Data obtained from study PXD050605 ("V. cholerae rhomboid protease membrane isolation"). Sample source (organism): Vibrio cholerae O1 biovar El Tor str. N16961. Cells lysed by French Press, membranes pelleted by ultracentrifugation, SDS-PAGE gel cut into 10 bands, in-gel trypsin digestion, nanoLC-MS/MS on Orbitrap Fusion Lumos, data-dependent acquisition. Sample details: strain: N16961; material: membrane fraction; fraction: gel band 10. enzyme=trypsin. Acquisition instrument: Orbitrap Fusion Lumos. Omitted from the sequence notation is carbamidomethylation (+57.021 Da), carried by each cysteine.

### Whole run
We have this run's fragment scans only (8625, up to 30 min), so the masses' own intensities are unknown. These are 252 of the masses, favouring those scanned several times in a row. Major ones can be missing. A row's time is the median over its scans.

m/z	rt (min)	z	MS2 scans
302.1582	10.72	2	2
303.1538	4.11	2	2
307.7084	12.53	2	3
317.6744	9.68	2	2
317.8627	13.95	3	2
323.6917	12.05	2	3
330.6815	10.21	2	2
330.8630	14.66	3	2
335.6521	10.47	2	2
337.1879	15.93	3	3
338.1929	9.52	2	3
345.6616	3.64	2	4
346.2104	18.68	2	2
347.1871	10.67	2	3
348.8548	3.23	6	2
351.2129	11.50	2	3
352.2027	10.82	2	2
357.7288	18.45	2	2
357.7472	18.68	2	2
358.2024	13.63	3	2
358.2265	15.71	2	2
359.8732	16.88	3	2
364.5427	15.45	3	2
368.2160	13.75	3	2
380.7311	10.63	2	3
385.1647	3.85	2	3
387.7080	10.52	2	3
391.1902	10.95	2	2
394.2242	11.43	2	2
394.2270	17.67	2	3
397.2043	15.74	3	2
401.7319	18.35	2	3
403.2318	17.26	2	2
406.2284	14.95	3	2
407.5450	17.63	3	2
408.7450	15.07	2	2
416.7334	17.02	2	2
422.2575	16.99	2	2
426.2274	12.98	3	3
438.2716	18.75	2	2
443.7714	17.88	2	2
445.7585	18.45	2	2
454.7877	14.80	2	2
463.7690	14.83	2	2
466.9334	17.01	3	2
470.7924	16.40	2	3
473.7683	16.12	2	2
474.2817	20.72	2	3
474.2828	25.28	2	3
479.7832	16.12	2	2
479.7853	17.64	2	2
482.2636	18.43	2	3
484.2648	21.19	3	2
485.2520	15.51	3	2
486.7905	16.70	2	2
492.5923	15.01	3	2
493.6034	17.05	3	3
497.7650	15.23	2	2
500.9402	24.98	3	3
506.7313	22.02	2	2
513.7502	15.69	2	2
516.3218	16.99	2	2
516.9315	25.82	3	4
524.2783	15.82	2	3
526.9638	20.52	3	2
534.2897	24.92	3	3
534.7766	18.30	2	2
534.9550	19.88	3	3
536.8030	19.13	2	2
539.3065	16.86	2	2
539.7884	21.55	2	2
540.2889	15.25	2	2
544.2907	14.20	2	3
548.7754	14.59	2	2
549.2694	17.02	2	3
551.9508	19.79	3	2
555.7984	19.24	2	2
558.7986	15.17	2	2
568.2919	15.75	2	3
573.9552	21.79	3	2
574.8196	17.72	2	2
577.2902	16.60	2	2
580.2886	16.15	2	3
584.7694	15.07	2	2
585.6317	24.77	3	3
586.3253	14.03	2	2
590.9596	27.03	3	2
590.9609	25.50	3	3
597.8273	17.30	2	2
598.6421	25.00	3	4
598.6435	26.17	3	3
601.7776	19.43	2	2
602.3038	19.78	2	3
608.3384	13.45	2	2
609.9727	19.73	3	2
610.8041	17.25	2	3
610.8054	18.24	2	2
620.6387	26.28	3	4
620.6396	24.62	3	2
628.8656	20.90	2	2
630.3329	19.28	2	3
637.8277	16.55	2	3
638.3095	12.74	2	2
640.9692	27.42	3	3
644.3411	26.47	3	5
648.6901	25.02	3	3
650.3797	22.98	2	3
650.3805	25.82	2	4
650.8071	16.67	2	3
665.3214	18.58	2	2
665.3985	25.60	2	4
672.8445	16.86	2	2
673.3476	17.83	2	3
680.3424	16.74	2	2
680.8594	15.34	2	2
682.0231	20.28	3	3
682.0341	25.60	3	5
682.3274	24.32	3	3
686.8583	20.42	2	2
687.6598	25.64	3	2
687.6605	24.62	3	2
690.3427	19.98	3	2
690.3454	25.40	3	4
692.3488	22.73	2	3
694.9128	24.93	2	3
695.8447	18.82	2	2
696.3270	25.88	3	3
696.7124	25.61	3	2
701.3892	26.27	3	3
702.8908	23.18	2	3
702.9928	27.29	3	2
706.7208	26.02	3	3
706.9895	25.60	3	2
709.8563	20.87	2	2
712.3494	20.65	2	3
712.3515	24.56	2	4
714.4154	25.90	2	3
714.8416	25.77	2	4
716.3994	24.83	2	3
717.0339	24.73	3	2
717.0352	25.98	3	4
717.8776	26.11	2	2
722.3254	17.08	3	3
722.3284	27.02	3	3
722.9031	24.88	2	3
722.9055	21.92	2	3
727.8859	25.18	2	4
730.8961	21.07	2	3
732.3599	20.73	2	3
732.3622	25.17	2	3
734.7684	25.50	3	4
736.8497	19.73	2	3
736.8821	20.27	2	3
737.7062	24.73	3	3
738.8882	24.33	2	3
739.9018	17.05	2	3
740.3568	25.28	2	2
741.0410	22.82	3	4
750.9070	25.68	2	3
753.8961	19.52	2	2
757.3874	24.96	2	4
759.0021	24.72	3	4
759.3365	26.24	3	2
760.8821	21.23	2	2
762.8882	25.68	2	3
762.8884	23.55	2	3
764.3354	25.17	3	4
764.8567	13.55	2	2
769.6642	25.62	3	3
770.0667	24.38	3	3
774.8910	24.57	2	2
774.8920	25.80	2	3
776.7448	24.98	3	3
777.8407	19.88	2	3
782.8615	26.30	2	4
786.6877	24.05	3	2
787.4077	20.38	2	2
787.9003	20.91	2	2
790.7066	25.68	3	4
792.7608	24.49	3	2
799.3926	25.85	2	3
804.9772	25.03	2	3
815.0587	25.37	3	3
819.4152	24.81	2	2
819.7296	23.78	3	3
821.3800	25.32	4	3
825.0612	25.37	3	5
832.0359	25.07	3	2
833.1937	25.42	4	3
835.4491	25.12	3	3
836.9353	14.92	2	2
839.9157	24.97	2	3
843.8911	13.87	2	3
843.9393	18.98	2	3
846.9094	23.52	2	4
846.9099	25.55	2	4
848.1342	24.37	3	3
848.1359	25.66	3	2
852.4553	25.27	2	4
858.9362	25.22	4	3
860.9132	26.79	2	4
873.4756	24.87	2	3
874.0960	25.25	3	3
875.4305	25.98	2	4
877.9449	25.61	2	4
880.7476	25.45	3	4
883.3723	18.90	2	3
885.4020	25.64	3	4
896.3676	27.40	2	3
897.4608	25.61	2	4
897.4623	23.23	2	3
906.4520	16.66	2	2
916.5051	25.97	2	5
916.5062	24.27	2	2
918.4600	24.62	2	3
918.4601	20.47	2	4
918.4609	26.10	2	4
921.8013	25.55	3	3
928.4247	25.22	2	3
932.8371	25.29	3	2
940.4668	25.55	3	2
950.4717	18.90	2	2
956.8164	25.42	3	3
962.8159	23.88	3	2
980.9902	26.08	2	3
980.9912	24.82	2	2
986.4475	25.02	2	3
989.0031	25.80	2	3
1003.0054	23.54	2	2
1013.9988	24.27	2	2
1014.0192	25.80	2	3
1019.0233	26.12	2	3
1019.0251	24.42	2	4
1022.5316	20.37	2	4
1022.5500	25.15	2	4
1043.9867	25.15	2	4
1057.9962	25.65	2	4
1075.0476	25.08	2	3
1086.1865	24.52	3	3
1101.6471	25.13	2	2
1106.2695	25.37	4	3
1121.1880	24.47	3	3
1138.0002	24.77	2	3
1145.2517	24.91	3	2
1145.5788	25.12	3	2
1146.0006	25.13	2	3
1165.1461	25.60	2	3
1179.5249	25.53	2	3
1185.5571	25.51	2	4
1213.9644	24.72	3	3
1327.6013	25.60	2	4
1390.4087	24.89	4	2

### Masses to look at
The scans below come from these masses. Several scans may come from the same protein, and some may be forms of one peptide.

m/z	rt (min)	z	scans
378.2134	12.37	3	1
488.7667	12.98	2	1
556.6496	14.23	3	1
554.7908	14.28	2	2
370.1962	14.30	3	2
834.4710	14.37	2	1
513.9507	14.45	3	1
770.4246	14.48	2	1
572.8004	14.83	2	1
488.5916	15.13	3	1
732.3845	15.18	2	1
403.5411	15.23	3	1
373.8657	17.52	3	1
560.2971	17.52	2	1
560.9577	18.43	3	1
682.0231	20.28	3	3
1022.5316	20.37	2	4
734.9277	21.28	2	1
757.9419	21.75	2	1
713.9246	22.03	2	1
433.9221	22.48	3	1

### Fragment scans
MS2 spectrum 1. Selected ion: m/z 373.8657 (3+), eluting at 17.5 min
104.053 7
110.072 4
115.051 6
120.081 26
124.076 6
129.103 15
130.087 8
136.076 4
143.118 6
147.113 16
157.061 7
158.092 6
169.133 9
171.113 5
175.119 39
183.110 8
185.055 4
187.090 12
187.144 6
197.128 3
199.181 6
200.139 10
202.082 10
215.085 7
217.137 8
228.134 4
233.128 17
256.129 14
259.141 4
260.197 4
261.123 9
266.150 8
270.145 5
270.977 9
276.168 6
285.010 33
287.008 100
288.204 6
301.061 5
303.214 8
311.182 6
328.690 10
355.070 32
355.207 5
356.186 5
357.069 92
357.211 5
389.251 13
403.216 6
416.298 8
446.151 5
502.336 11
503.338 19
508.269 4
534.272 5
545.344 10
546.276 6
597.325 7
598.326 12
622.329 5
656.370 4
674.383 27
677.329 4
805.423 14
Rank 1: SNLMEELRK [0.99]
Annotation: 104.053: M immonium; 129.103: y_1-18; 130.087: y_1-17; 147.113: y_1; 185.055: b_2-17; 200.139: y_3-17(2+); 202.082: b_2; 303.214: y_2; 328.690: y_5-18(2+); 403.216: y_6(2+); 416.298: y_3; 508.269: y_8-17(2+); 545.344: y_4; 656.370: y_5-18; 674.383: y_5; 805.423: y_6

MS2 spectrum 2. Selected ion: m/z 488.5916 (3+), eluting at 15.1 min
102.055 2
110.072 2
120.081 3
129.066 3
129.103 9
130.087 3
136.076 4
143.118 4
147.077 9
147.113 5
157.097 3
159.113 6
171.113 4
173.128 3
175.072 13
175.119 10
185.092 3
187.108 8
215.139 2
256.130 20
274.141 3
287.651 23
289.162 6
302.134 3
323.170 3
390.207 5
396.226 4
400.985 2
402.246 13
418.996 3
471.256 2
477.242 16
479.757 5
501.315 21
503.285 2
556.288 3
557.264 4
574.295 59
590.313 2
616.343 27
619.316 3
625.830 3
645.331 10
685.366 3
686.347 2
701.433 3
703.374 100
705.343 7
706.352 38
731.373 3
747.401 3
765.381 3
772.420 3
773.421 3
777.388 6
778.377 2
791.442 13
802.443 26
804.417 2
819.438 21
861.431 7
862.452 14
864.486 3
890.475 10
Rank 1: YRESLGIAPSSQR [0.99]
Annotation: 102.055: E immonium; 136.076: Y immonium; 175.119: y_1; 256.130: internal-APS; 287.651: y_5(2+); 323.170: y_6(2+); 390.207: y_3; 477.242: y_4; 556.288: y_5-18; 557.264: y_5-17; 574.295: y_5; 645.331: y_6; 706.352: b_6; 791.442: a_7; 819.438: b_7; 890.475: b_8
Looks chimeric with: SSVSDVINR [z=2] - 175.072: b_2; 274.141: b_3; 289.162: y_2; 402.246: y_3; 501.315: y_4; 616.343: y_5; 703.374: y_6; 802.443: y_7

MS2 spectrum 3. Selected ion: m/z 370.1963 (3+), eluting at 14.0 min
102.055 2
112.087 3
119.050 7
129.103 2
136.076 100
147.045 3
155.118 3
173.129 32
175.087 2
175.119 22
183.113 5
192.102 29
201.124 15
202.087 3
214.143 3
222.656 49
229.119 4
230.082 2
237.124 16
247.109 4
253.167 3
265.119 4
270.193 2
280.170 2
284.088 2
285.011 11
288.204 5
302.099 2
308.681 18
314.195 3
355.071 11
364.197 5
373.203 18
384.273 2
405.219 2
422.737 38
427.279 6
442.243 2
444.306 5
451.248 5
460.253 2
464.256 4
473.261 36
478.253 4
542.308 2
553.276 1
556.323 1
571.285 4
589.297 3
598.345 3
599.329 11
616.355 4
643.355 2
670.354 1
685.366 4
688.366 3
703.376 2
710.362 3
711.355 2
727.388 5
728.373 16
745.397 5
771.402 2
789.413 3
Rank 1: YTVEGDLRR [0.99]
Annotation: 102.055: E immonium; 112.087: R-17 immonium; 136.076: Y immonium; 173.129: internal-TV-28; 175.119: y_1; 183.113: internal-TV-18; 201.124: internal-TV; 214.143: y_3-17(2+); 222.656: y_3(2+); 229.119: internal-VE; 237.124: a_2; 247.109: b_2-18; 265.119: b_2; 270.193: internal-LR; 280.170: y_4(2+); 284.088: internal-EGD-18; 302.099: internal-EGD; 308.681: y_5(2+); 314.195: y_2-17; 364.197: prec-18(3+); 373.203: y_6(2+); 422.737: y_7(2+); 427.279: y_3-17; 442.243: internal-GDLR; 444.306: y_3; 464.256: y_8-18(2+); 473.261: y_8(2+); 542.308: y_4-17; 598.345: y_5-18; 599.329: y_5-17; 616.355: y_5; 727.388: y_6-18; 728.373: y_6-17; 745.397: y_6

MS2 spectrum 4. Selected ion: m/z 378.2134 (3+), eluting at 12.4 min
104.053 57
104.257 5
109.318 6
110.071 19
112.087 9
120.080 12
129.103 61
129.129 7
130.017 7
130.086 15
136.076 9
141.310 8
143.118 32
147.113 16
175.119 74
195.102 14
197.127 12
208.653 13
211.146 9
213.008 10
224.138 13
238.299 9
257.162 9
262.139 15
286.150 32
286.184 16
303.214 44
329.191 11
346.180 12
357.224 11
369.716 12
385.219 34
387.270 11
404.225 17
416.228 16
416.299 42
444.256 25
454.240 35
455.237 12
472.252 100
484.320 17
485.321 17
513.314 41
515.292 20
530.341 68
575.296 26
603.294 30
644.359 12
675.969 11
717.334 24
Rank 1: REVSMNIKR [0.99]
Annotation: 104.053: M immonium; 112.087: R-17 immonium; 175.119: y_1; 208.653: y_3(2+); 257.162: y_4-17(2+); 286.150: b_2; 286.184: y_2-17; 303.214: y_2; 357.224: a_3; 385.219: b_3; 416.299: y_3; 444.256: a_4; 454.240: b_4-18; 472.252: b_4; 513.314: y_4-17; 530.341: y_4; 575.296: a_5; 603.294: b_5; 644.359: y_5-17; 717.334: b_6

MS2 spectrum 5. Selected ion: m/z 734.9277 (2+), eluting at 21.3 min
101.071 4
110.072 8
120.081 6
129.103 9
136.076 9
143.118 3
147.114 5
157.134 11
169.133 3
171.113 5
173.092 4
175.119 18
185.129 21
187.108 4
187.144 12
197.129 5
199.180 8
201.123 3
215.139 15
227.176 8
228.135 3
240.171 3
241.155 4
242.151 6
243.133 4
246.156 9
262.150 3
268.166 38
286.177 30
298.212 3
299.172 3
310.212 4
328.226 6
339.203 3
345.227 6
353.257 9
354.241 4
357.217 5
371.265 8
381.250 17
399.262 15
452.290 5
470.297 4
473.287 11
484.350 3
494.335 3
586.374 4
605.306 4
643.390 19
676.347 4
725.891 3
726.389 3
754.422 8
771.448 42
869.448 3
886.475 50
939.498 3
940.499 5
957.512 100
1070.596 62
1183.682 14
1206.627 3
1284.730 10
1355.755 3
Rank 1: IATLLADQGIQVAR [0.99]
Annotation: 101.071: Q immonium; 143.118: internal-GI-28; 157.134: a_2; 171.113: internal-GI; 173.092: internal-AT; 175.119: y_1; 185.129: b_2; 187.144: internal-TL-28; 197.129: internal-TL-18; 199.180: internal-LL-28; 215.139: internal-TL; 227.176: internal-LL; 228.135: internal-QV; 242.151: internal-IQ; 246.156: y_2; 268.166: b_3-18; 286.177: b_3; 298.212: internal-LLA; 299.172: internal-QGI; 310.212: internal-TLL-18; 328.226: internal-TLL; 345.227: y_3; 371.265: a_4; 381.250: b_4-18; 399.262: b_4; 473.287: y_4; 494.335: b_5-18; 586.374: y_5; 643.390: y_6; 754.422: y_7-17; 771.448: y_7; 869.448: y_8-17; 886.475: y_8; 939.498: y_9-18; 957.512: y_9; 1070.596: y_10; 1183.682: y_11; 1284.730: y_12; 1355.755: y_13

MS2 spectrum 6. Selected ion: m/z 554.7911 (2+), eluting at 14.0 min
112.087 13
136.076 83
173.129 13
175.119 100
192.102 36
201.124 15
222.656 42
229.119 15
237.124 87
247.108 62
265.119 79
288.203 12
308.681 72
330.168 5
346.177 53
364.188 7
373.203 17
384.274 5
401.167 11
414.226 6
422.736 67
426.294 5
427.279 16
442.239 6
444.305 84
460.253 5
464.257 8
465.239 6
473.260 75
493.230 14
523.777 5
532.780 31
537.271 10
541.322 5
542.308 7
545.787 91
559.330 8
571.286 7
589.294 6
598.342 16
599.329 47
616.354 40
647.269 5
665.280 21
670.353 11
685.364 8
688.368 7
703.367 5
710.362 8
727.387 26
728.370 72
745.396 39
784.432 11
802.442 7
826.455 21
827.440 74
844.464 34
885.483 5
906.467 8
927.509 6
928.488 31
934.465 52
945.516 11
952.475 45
Same neutral mass as scan 3, in a different charge state and at about the same time. Recurring here: scan 3's y_1, y_3, y_5, y_5(2+), y_6, y_6(2+), y_7(2+) and y_8(2+).
Rank 1: YTVEGDLRR [0.99]
Annotation: 112.087: R-17 immonium; 136.076: Y immonium; 173.129: internal-TV-28; 175.119: y_1; 201.124: internal-TV; 229.119: internal-VE; 237.124: a_2; 247.108: b_2-18; 265.119: b_2; 308.681: y_5(2+); 330.168: internal-TVE; 346.177: b_3-18; 364.188: b_3; 373.203: y_6(2+); 401.167: internal-VEGD; 414.226: y_7-17(2+); 422.736: y_7(2+); 426.294: y_3-18; 427.279: y_3-17; 442.239: internal-GDLR; 444.305: y_3; 464.257: y_8-18(2+); 465.239: a_4; 473.260: y_8(2+); 493.230: b_4; 541.322: y_4-18; 542.308: y_4-17; 545.787: prec-18(2+); 559.330: y_4; 598.342: y_5-18; 599.329: y_5-17; 616.354: y_5; 647.269: b_6-18; 665.280: b_6; 727.387: y_6-18; 728.370: y_6-17; 745.396: y_6; 826.455: y_7-18; 827.440: y_7-17; 844.464: y_7; 906.467: a_8; 927.509: y_8-18; 928.488: y_8-17; 934.465: b_8; 945.516: y_8

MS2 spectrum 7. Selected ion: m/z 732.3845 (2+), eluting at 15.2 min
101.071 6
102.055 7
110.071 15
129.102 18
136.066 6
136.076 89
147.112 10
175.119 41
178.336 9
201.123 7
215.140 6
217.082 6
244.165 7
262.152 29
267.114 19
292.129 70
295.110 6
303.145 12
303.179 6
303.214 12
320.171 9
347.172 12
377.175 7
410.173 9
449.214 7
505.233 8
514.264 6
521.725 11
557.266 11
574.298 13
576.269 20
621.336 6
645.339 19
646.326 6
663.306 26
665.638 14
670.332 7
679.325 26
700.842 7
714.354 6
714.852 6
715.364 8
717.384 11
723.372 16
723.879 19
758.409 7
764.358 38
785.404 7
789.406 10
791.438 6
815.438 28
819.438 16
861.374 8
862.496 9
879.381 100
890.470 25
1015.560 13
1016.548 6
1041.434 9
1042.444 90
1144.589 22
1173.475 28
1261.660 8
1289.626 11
Same neutral mass as scan 2, in a different charge state and at about the same time. Recurring here: scan 2's b_7, b_8, y_1, y_5 and y_6.
Rank 1: YRESLGIAPSSQR [0.99]
Annotation: 101.071: Q immonium; 102.055: E immonium; 136.076: Y immonium; 175.119: y_1; 303.145: b_2-17; 303.179: y_2; 320.171: b_2; 449.214: b_3; 557.266: y_5-17; 574.298: y_5; 645.339: y_6; 723.372: prec-18(2+); 723.879: prec-17(2+); 758.409: y_7; 791.438: a_7; 815.438: y_8; 819.438: b_7; 890.470: b_8; 1015.560: y_10; 1144.589: y_11; 1261.660: a_12; 1289.626: b_12
Looks chimeric with: AGYMYDTSAQDSR [z=2] - 262.152: y_2; 292.129: b_3; 377.175: y_3; 663.306: y_6; 764.358: y_7; 879.381: y_8; 1042.444: y_9

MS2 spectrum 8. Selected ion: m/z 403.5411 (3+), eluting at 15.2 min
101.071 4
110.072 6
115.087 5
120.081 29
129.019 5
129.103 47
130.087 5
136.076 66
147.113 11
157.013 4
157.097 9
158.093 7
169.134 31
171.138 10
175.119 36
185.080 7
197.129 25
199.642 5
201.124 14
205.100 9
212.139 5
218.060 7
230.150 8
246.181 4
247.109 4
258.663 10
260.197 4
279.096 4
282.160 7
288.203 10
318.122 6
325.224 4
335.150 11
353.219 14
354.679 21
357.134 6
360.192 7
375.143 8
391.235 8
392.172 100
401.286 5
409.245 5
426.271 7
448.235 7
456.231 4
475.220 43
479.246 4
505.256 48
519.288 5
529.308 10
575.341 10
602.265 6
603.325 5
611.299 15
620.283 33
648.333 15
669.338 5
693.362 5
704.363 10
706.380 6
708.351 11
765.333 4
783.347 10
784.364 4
Rank 1: TKPVYDLGCR [0.95]
Annotation: 136.076: Y immonium; 158.093: y_1-17; 169.134: internal-PV-28; 175.119: y_1; 197.129: internal-PV; 212.139: b_2-18; 218.060: internal-GC; 230.150: b_2; 279.096: internal-YD; 318.122: y_2-17; 325.224: internal-KPV; 335.150: y_2; 360.192: internal-PVY; 375.143: y_3-17; 392.172: y_3; 409.245: b_4-17; 426.271: b_4; 475.220: internal-PVYD; 505.256: y_4; 620.283: y_5; 704.363: b_6; 765.333: y_6-18; 783.347: y_6

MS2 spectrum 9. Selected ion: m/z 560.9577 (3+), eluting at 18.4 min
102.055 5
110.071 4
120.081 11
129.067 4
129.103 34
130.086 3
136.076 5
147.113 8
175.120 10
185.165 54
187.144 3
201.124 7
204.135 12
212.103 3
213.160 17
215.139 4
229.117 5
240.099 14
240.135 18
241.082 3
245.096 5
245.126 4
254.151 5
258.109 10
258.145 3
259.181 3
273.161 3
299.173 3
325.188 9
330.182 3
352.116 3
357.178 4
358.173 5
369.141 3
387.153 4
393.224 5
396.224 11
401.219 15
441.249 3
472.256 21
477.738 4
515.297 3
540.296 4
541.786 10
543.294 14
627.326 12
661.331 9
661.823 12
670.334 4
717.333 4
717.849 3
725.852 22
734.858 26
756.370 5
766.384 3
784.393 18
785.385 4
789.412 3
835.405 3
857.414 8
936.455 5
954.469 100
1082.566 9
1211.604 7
Rank 1: IVEQEKPTESFFAR [0.99]
Annotation: 102.055: E immonium; 120.081: F immonium; 175.120: y_1; 185.165: a_2; 201.124: internal-VE-28; 213.160: b_2; 229.117: internal-VE; 240.099: internal-EQ-18; 240.135: internal-EK-18; 258.109: internal-EQ; 258.145: internal-EK; 357.178: internal-VEQ; 369.141: internal-EQE-18; 387.153: internal-EQE; 393.224: y_3; 477.738: y_8(2+); 540.296: y_4; 541.786: y_9(2+); 627.326: y_5; 661.331: y_11-18(2+); 661.823: y_11-17(2+); 670.334: y_11(2+); 725.852: y_12-18(2+); 734.858: y_12(2+); 756.370: y_6; 784.393: y_13(2+); 857.414: y_7; 936.455: y_8-18; 954.469: y_8; 1082.566: y_9; 1211.604: y_10

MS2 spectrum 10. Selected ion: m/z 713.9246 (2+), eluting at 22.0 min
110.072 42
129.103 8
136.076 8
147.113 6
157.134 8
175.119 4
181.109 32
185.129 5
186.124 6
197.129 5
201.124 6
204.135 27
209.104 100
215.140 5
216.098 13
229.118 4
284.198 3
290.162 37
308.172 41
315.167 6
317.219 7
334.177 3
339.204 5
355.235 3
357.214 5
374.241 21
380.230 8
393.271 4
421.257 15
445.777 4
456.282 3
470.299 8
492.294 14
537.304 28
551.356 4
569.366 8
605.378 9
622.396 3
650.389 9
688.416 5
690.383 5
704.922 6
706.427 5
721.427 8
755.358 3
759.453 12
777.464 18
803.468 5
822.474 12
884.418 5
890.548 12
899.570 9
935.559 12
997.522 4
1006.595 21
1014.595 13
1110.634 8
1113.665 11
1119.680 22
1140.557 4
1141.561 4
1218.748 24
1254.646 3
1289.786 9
Rank 1: HAVIALTAIYGIGK [0.99]
Annotation: 110.072: H immonium; 129.103: y_1-18; 136.076: Y immonium; 147.113: y_1; 157.134: internal-IA-28; 181.109: a_2; 185.129: internal-IA; 186.124: y_2-18; 197.129: internal-LT-18; 204.135: y_2; 209.104: b_2; 215.140: internal-LT; 284.198: internal-AVI; 290.162: b_3-18; 308.172: b_3; 317.219: y_3; 334.177: internal-IYG; 355.235: internal-AVIA; 357.214: y_4-17; 374.241: y_4; 380.230: b_8-18(2+); 421.257: b_4; 445.777: b_9(2+); 492.294: b_5; 537.304: y_5; 605.378: b_6; 650.389: y_6; 688.416: b_7-18; 704.922: prec-18(2+); 706.427: b_7; 721.427: y_7; 759.453: b_8-18; 777.464: b_8; 822.474: y_8; 890.548: b_9; 935.559: y_9; 1006.595: y_10; 1110.634: b_11; 1119.680: y_11; 1218.748: y_12; 1289.786: y_13
Looks chimeric with: TNVVDGQLTIIVR [z=2] - 175.119: y_1; 216.098: b_2; 315.167: b_3; 899.570: y_8; 1014.595: y_9; 1113.665: y_10

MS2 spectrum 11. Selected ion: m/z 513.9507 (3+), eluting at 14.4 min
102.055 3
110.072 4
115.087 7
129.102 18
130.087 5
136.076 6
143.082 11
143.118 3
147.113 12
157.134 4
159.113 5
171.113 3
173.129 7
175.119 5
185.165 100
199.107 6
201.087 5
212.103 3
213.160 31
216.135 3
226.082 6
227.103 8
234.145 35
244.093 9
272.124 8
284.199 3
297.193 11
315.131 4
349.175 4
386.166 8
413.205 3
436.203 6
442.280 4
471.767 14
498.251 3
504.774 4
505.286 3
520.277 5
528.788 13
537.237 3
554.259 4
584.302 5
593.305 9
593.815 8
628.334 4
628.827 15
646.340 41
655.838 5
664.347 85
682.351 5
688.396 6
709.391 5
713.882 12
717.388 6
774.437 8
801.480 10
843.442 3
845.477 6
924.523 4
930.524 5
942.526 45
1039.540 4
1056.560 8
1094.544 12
Rank 1: LVAAENPAKPLSDSK [0.99]
Annotation: 102.055: E immonium; 115.087: internal-AA-28; 129.102: y_1-18; 130.087: y_1-17; 143.082: internal-AA; 143.118: internal-VA-28; 147.113: y_1; 171.113: internal-VA; 185.165: a_2; 201.087: internal-AE; 212.103: internal-NP; 213.160: b_2; 216.135: y_2-18; 226.082: internal-EN-18; 234.145: y_2; 244.093: internal-EN; 272.124: internal-AAE; 284.199: b_3; 297.193: internal-PAK; 315.131: internal-AEN; 349.175: y_3; 386.166: internal-AAEN; 413.205: internal-PLSD; 436.203: y_4; 471.767: y_9(2+); 520.277: y_10-17(2+); 528.788: y_10(2+); 584.302: y_11-18(2+); 593.305: y_11(2+); 628.334: y_6-18; 628.827: y_12(2+); 646.340: y_6; 655.838: y_13-17(2+); 664.347: y_13(2+); 713.882: y_14(2+); 774.437: y_7; 845.477: y_8; 924.523: y_9-18; 942.526: y_9; 1039.540: y_10-17; 1056.560: y_10

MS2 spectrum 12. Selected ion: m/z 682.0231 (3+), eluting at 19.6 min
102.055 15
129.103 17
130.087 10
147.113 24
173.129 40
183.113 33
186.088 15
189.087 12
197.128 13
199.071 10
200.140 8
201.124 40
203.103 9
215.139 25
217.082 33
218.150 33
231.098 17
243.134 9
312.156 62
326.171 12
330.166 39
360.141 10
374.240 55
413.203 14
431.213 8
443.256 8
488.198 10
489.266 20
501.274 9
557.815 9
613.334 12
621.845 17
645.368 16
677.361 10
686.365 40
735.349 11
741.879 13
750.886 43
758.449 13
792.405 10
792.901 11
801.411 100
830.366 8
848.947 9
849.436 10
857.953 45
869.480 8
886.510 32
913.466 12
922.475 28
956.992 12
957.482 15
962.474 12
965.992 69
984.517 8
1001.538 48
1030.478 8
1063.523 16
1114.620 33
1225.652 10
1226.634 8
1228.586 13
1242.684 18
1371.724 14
Rank 1: ISELTEEQIDQLRDGVAK [0.99]
Annotation: 102.055: E immonium; 129.103: y_1-18; 130.087: y_1-17; 147.113: y_1; 173.129: a_2; 183.113: b_2-18; 189.087: internal-SE-28; 197.128: internal-LT-18; 199.071: internal-SE-18; 200.140: y_2-18; 201.124: b_2; 203.103: internal-TE-28; 215.139: internal-LT; 217.082: internal-SE; 218.150: y_2; 231.098: internal-TE; 243.134: internal-EL; 312.156: b_3-18; 330.166: b_3; 360.141: internal-TEE; 374.240: y_4; 431.213: internal-SELT; 488.198: internal-TEEQ; 489.266: y_5; 501.274: y_9(2+); 557.815: y_10(2+); 613.334: y_11-17(2+); 621.845: y_11(2+); 645.368: y_6; 677.361: y_12-18(2+); 686.365: y_12(2+); 741.879: y_13-18(2+); 750.886: y_13(2+); 758.449: y_7; 792.405: y_14-18(2+); 792.901: y_14-17(2+); 801.411: y_14(2+); 848.947: y_15-18(2+); 849.436: y_15-17(2+); 857.953: y_15(2+); 869.480: y_8-17; 886.510: y_8; 913.466: y_16-18(2+); 922.475: y_16(2+); 956.992: y_17-18(2+); 957.482: y_17-17(2+); 965.992: y_17(2+); 984.517: y_9-17; 1001.538: y_9; 1114.620: y_10; 1225.652: y_11-17; 1242.684: y_11; 1371.724: y_12

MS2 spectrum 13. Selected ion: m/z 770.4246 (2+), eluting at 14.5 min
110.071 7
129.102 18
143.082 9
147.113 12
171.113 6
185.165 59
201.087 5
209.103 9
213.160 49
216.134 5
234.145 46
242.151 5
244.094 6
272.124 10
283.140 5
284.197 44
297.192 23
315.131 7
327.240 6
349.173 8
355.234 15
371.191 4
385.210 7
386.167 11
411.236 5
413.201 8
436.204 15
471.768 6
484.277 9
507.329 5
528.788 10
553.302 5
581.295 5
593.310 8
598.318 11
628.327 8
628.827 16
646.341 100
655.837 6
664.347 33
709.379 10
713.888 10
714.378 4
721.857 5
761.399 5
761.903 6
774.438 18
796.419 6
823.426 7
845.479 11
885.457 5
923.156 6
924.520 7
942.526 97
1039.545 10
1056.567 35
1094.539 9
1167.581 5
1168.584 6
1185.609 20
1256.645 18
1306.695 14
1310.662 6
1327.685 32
The same neutral mass as scan 11, at another charge and at about the same time. Shared peaks include that scan's y_9, y_9(2+), y_10, y_10(2+), y_11(2+), y_12(2+), y_13(2+) and y_14(2+).
Rank 1: LVAAENPAKPLSDSK [0.99]
Annotation: 129.102: y_1-18; 143.082: internal-AA; 147.113: y_1; 171.113: internal-VA; 185.165: a_2; 201.087: internal-AE; 213.160: b_2; 216.134: y_2-18; 234.145: y_2; 242.151: internal-VAA; 244.094: internal-EN; 272.124: internal-AAE; 283.140: internal-NPA; 284.197: b_3; 297.192: internal-PAK; 315.131: internal-AEN; 327.240: a_4; 349.173: y_3; 355.234: b_4; 371.191: internal-VAAE; 386.167: internal-AAEN; 411.236: internal-NPAK; 413.201: internal-PLSD; 436.204: y_4; 471.768: y_9(2+); 484.277: b_5; 507.329: internal-PAKPL; 528.788: y_10(2+); 581.295: b_6-17; 593.310: y_11(2+); 598.318: b_6; 628.327: y_6-18; 628.827: y_12(2+); 646.341: y_6; 655.837: y_13-17(2+); 664.347: y_13(2+); 713.888: y_14(2+); 761.903: prec-17(2+); 774.438: y_7; 845.479: y_8; 924.520: y_9-18; 942.526: y_9; 1039.545: y_10-17; 1056.567: y_10; 1168.584: y_11-17; 1185.609: y_11; 1256.645: y_12; 1306.695: b_13; 1310.662: y_13-17; 1327.685: y_13

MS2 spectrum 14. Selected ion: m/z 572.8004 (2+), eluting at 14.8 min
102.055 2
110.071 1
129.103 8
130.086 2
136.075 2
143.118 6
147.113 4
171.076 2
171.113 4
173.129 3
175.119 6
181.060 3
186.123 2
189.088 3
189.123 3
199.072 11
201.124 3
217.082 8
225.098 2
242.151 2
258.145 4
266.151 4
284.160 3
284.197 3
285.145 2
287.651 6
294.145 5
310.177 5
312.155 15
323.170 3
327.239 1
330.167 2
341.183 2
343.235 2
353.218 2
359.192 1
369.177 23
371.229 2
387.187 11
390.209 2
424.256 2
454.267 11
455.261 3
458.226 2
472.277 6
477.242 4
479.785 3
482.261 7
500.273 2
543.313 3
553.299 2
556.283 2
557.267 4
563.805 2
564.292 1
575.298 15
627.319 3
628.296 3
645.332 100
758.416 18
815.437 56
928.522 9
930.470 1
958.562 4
Relative to scan 2, the neutral mass is about 319.17 Da lighter. The peaks in common include that scan's y_1, y_3, y_4, y_5(2+), y_6 and y_6(2+). Moved by the same mass: that scan's b_6 to 387.187 (b_4 here), b_7 to 500.273 (b_5 here).
Rank 1: ESLGIAPSSQR [0.99]
Annotation: 102.055: a_1; 143.118: internal-LG-28; 171.113: internal-LG; 173.129: internal-SL-28; 175.119: y_1; 189.088: a_2; 199.072: b_2-18; 201.124: internal-SL; 217.082: b_2; 242.151: internal-GIA; 258.145: internal-SLG; 284.197: internal-LGI; 287.651: y_5(2+); 312.155: b_3-18; 323.170: y_6(2+); 330.167: b_3; 359.192: a_4; 369.177: b_4-18; 371.229: internal-SLGI; 387.187: b_4; 390.209: y_3; 472.277: a_5; 477.242: y_4; 482.261: b_5-18; 500.273: b_5; 553.299: b_6-18; 556.283: y_5-18; 557.267: y_5-17; 564.292: prec-17(2+); 627.319: y_6-18; 645.332: y_6; 758.416: y_7; 815.437: y_8; 928.522: y_9

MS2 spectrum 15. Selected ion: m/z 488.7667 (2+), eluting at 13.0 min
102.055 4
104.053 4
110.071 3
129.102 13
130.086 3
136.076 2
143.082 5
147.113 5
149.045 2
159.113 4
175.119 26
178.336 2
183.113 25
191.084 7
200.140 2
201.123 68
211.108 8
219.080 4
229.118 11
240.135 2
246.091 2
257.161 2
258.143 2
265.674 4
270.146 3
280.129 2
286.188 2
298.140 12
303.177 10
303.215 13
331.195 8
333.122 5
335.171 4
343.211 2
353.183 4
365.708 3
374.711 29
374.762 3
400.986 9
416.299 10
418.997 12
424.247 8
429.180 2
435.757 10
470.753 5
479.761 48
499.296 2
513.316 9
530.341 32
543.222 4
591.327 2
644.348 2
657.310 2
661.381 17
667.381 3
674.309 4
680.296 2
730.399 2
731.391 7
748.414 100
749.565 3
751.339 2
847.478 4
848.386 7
Against scan 4, this peptide measures about 156.10 Da lighter. Shared peaks include that scan's y_1, y_2, y_3 and y_4. Shifted by that mass: that scan's b_3 to 229.118 (b_2 here).
Rank 1: EVSMNIKR [0.99]
Annotation: 102.055: a_1; 104.053: M immonium; 175.119: y_1; 191.084: internal-SM-28; 201.123: a_2; 211.108: b_2-18; 219.080: internal-SM; 229.118: b_2; 246.091: internal-MN; 257.161: y_4-17(2+); 265.674: y_4(2+); 286.188: y_2-17; 298.140: b_3-18; 303.215: y_2; 331.195: y_5(2+); 333.122: internal-SMN; 365.708: y_6-18(2+); 374.711: y_6(2+); 416.299: y_3; 424.247: y_7(2+); 429.180: b_4-18; 479.761: prec-18(2+); 513.316: y_4-17; 530.341: y_4; 543.222: b_5-18; 661.381: y_5; 730.399: y_6-18; 731.391: y_6-17; 748.414: y_6; 847.478: y_7

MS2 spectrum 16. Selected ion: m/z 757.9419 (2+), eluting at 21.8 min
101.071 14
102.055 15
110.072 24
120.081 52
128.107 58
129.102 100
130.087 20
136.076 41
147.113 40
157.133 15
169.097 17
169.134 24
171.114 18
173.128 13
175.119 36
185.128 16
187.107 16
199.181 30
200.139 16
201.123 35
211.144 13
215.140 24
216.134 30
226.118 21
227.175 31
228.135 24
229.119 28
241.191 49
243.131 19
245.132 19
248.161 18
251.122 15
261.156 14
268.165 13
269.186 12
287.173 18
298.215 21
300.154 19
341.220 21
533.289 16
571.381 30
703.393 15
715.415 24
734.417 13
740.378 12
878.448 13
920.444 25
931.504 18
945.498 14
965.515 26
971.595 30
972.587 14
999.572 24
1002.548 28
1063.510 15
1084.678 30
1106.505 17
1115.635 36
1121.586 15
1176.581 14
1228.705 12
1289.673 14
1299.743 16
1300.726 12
Rank 1: SKAILADLGIAESVK [0.99]
Annotation: 102.055: E immonium; 129.102: y_1-18; 130.087: y_1-17; 147.113: y_1; 216.134: b_2; 287.173: b_3; 533.289: y_5; 703.393: y_7; 931.504: y_9; 1002.548: y_10; 1115.635: y_11; 1228.705: y_12; 1299.743: y_13

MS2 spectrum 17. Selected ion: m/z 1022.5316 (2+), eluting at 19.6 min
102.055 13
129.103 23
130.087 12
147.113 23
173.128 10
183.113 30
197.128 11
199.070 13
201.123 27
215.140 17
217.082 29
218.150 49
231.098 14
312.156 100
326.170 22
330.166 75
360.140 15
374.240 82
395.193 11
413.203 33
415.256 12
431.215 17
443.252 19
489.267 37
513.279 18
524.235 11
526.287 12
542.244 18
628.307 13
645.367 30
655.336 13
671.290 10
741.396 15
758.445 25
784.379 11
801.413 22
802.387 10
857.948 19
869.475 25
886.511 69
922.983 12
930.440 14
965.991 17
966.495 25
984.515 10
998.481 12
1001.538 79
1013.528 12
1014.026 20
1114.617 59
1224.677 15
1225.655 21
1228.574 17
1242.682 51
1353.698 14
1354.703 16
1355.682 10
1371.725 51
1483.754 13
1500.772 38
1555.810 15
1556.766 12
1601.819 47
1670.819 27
Same neutral mass as scan 12, in a different charge state and at about the same time. The peaks in common include that scan's y_8, y_9, y_10, y_11, y_12, y_14(2+), y_15(2+) and y_17(2+).
Rank 1: ISELTEEQIDQLRDGVAK [0.99]
Annotation: 102.055: E immonium; 129.103: y_1-18; 130.087: y_1-17; 147.113: y_1; 173.128: a_2; 183.113: b_2-18; 197.128: internal-LT-18; 199.070: internal-SE-18; 201.123: b_2; 215.140: internal-LT; 217.082: internal-SE; 218.150: y_2; 231.098: internal-TE; 312.156: b_3-18; 330.166: b_3; 360.140: internal-TEE; 374.240: y_4; 415.256: a_4; 431.215: internal-SELT; 443.252: b_4; 489.267: y_5; 513.279: internal-DQLR; 526.287: b_5-18; 645.367: y_6; 655.336: b_6-18; 758.445: y_7; 784.379: b_7-18; 801.413: y_14(2+); 802.387: b_7; 857.948: y_15(2+); 869.475: y_8-17; 886.511: y_8; 930.440: b_8; 965.991: y_17(2+); 966.495: y_17(2+) 13C; 984.515: y_9-17; 1001.538: y_9; 1013.528: prec-18(2+); 1014.026: prec-17(2+); 1114.617: y_10; 1224.677: y_11-18; 1225.655: y_11-17; 1242.682: y_11; 1353.698: y_12-18; 1354.703: y_12-17; 1371.725: y_12; 1483.754: y_13-17; 1500.772: y_13; 1555.810: b_13; 1601.819: y_14; 1670.819: b_14

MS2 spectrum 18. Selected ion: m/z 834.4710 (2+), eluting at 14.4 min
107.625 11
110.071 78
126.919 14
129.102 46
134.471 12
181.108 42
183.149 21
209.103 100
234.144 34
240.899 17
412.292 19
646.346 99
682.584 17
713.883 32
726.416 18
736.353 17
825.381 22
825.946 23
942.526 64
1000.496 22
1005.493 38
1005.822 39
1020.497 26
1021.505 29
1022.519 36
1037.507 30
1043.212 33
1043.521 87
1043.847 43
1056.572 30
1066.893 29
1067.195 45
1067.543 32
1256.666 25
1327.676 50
Compared with scan 13, this peptide measures about 128.09 Da heavier. Shared peaks include that scan's y_2, y_6, y_9, y_10, y_12, y_13 and y_14(2+). Moved by the same mass: scan 13's b_3 to 412.292 (b_4 here), b_6 to 726.416 (b_7 here).
Rank 1: KLVAAENPAKPLSDSK [0.90]
Annotation: 129.102: y_1-18; 234.144: y_2; 412.292: b_4; 646.346: y_6; 713.883: y_14(2+); 726.416: b_7; 942.526: y_9; 1056.572: y_10; 1256.666: y_12; 1327.676: y_13

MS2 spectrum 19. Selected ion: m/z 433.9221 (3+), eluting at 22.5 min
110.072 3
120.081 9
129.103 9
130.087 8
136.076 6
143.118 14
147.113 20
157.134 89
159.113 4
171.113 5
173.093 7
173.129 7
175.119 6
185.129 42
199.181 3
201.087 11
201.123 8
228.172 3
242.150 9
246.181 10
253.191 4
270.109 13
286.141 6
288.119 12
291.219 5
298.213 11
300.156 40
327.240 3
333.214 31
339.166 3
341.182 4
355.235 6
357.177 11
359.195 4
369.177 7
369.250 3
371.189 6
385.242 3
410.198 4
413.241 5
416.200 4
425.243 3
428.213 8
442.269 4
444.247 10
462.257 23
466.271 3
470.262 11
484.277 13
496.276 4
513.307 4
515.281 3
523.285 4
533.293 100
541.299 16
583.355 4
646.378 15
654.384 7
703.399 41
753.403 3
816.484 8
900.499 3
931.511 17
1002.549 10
Against scan 16, the neutral mass is about 215.12 Da lighter. Shared peaks include that scan's y_1, y_5, y_7, y_9 and y_10.
Rank 1: AILADLGIAESVK [0.99]
Annotation: 129.103: y_1-18; 130.087: y_1-17; 143.118: internal-LG-28; 147.113: y_1; 157.134: a_2; 171.113: internal-LG; 173.093: internal-AE-28; 185.129: b_2; 201.087: internal-AE; 228.172: y_2-18; 242.150: internal-GIA; 246.181: y_2; 270.109: internal-AES-18; 286.141: internal-DLG; 288.119: internal-AES; 298.213: b_3; 300.156: internal-LAD; 333.214: y_3; 355.235: internal-LGIA; 357.177: internal-ADLG; 369.250: b_4; 413.241: internal-ILAD; 444.247: y_4-18; 462.257: y_4; 466.271: b_5-18; 484.277: b_5; 515.281: y_5-18; 533.293: y_5; 646.378: y_6; 654.384: b_7; 703.399: y_7; 816.484: y_8; 931.511: y_9; 1002.549: y_10

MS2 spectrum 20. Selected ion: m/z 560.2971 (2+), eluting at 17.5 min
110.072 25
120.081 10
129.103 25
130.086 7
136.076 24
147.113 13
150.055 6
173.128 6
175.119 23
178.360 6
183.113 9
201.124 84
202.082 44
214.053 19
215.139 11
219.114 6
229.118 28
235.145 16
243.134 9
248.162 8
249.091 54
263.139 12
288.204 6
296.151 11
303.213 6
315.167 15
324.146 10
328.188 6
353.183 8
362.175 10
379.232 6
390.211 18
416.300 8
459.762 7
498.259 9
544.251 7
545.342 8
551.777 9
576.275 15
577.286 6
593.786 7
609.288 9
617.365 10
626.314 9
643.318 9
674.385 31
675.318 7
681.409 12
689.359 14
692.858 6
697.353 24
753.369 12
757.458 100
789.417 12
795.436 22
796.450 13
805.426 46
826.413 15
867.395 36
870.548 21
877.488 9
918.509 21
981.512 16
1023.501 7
The same neutral mass as scan 1, in a different charge state and at about the same time. The peaks in common include that scan's b_2, y_1, y_2, y_3, y_4, y_5 and y_6.
Rank 1: SNLMEELRK [0.99]
Annotation: 129.103: y_1-18; 130.086: y_1-17; 147.113: y_1; 202.082: b_2; 303.213: y_2; 315.167: b_3; 416.300: y_3; 459.762: y_7(2+); 545.342: y_4; 551.777: prec-17(2+); 674.385: y_5; 805.426: y_6; 918.509: y_7
Looks chimeric with: DIVYVNM[Oxidation]HLADSQR [z=3] - 175.119: y_1; 229.118: b_2; 328.188: b_3; 390.211: y_3; 576.275: y_5; 689.359: y_6; 826.413: y_7

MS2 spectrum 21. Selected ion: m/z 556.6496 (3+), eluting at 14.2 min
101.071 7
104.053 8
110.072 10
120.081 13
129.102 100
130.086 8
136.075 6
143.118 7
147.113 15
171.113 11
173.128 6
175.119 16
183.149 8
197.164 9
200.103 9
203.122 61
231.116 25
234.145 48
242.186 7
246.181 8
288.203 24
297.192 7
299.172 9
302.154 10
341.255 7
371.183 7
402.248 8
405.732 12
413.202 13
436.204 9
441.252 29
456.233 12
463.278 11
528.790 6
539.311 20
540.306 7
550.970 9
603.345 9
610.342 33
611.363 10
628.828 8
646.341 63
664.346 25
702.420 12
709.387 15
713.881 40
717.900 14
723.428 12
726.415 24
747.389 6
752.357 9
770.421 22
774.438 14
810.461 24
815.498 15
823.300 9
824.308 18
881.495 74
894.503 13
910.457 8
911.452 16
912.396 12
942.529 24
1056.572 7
The same neutral mass as scan 18, at another charge and at about the same time. Recurring here: scan 18's b_7, y_2, y_6, y_9, y_10 and y_14(2+).
Rank 1: KLVAAENPAKPLSDSK [0.99]
Annotation: 129.102: y_1-18; 130.086: y_1-17; 147.113: y_1; 234.145: y_2; 242.186: b_2; 297.192: internal-PAK; 341.255: b_3; 413.202: internal-PLSD; 436.204: y_4; 528.790: y_10(2+); 550.970: prec-17(3+); 628.828: y_12(2+); 646.341: y_6; 664.346: y_13(2+); 709.387: b_7-17; 713.881: y_14(2+); 717.900: b_14(2+); 726.415: b_7; 770.421: y_15(2+); 774.438: y_7; 894.503: b_9; 942.529: y_9; 1056.572: y_10

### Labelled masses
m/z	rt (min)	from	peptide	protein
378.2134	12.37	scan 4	REVSMNIKR	rpsM
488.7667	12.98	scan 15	EVSMNIKR	rpsM
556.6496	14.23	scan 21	KLVAAENPAKPLSDSK	RNA polymerase sigma-54 factor (Q9KP49)
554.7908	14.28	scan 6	YTVEGDLRR	rpsM
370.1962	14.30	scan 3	YTVEGDLRR	rpsM
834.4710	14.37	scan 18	KLVAAENPAKPLSDSK	RNA polymerase sigma-54 factor (Q9KP49)
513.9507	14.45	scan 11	LVAAENPAKPLSDSK	RNA polymerase sigma-54 factor (Q9KP49)
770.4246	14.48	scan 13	LVAAENPAKPLSDSK	RNA polymerase sigma-54 factor (Q9KP49)
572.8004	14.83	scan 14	ESLGIAPSSQR	RNA polymerase sigma-54 factor (Q9KP49)
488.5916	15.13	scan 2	YRESLGIAPSSQR	RNA polymerase sigma-54 factor (Q9KP49)
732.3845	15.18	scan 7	YRESLGIAPSSQR	RNA polymerase sigma-54 factor (Q9KP49)
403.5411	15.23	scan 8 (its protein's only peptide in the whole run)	TKPVYDLGCR	PAS fold domain-containing protein (Q9KMX6) (rests on one peptide)
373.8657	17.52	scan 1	SNLMEELRK	ftsY
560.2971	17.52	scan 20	SNLMEELRK	ftsY
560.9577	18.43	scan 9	IVEQEKPTESFFAR	ftsY
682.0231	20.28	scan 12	ISELTEEQIDQLRDGVAK	rpsM
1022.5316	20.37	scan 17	ISELTEEQIDQLRDGVAK	rpsM
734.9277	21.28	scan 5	IATLLADQGIQVAR	RNA polymerase sigma-54 factor (Q9KP49)
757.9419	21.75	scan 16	SKAILADLGIAESVK	rpsM
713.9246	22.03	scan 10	HAVIALTAIYGIGK	rpsM
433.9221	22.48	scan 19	AILADLGIAESVK	rpsM

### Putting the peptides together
- Scans 1, 9 and 20: 2 peptides of Signal recognition particle receptor FtsY (ftsY, Q9KVJ6). These scans cover residues 78-91 and 285-293 of its 391 residues.
- Scans 2, 5, 7, 11, 13, 14, 18 and 21: 5 peptides of RNA polymerase sigma-54 factor (VC_2529, Q9KP49). These scans cover residues 436-465 and 471-483 of its 487 residues.
- Scans 3, 4, 6, 10, 12, 15, 16, 17 and 19: 7 peptides of Small ribosomal subunit protein uS13 (rpsM, Q9KP05). These scans cover residues 14-27 and 30-79 of its 118 residues.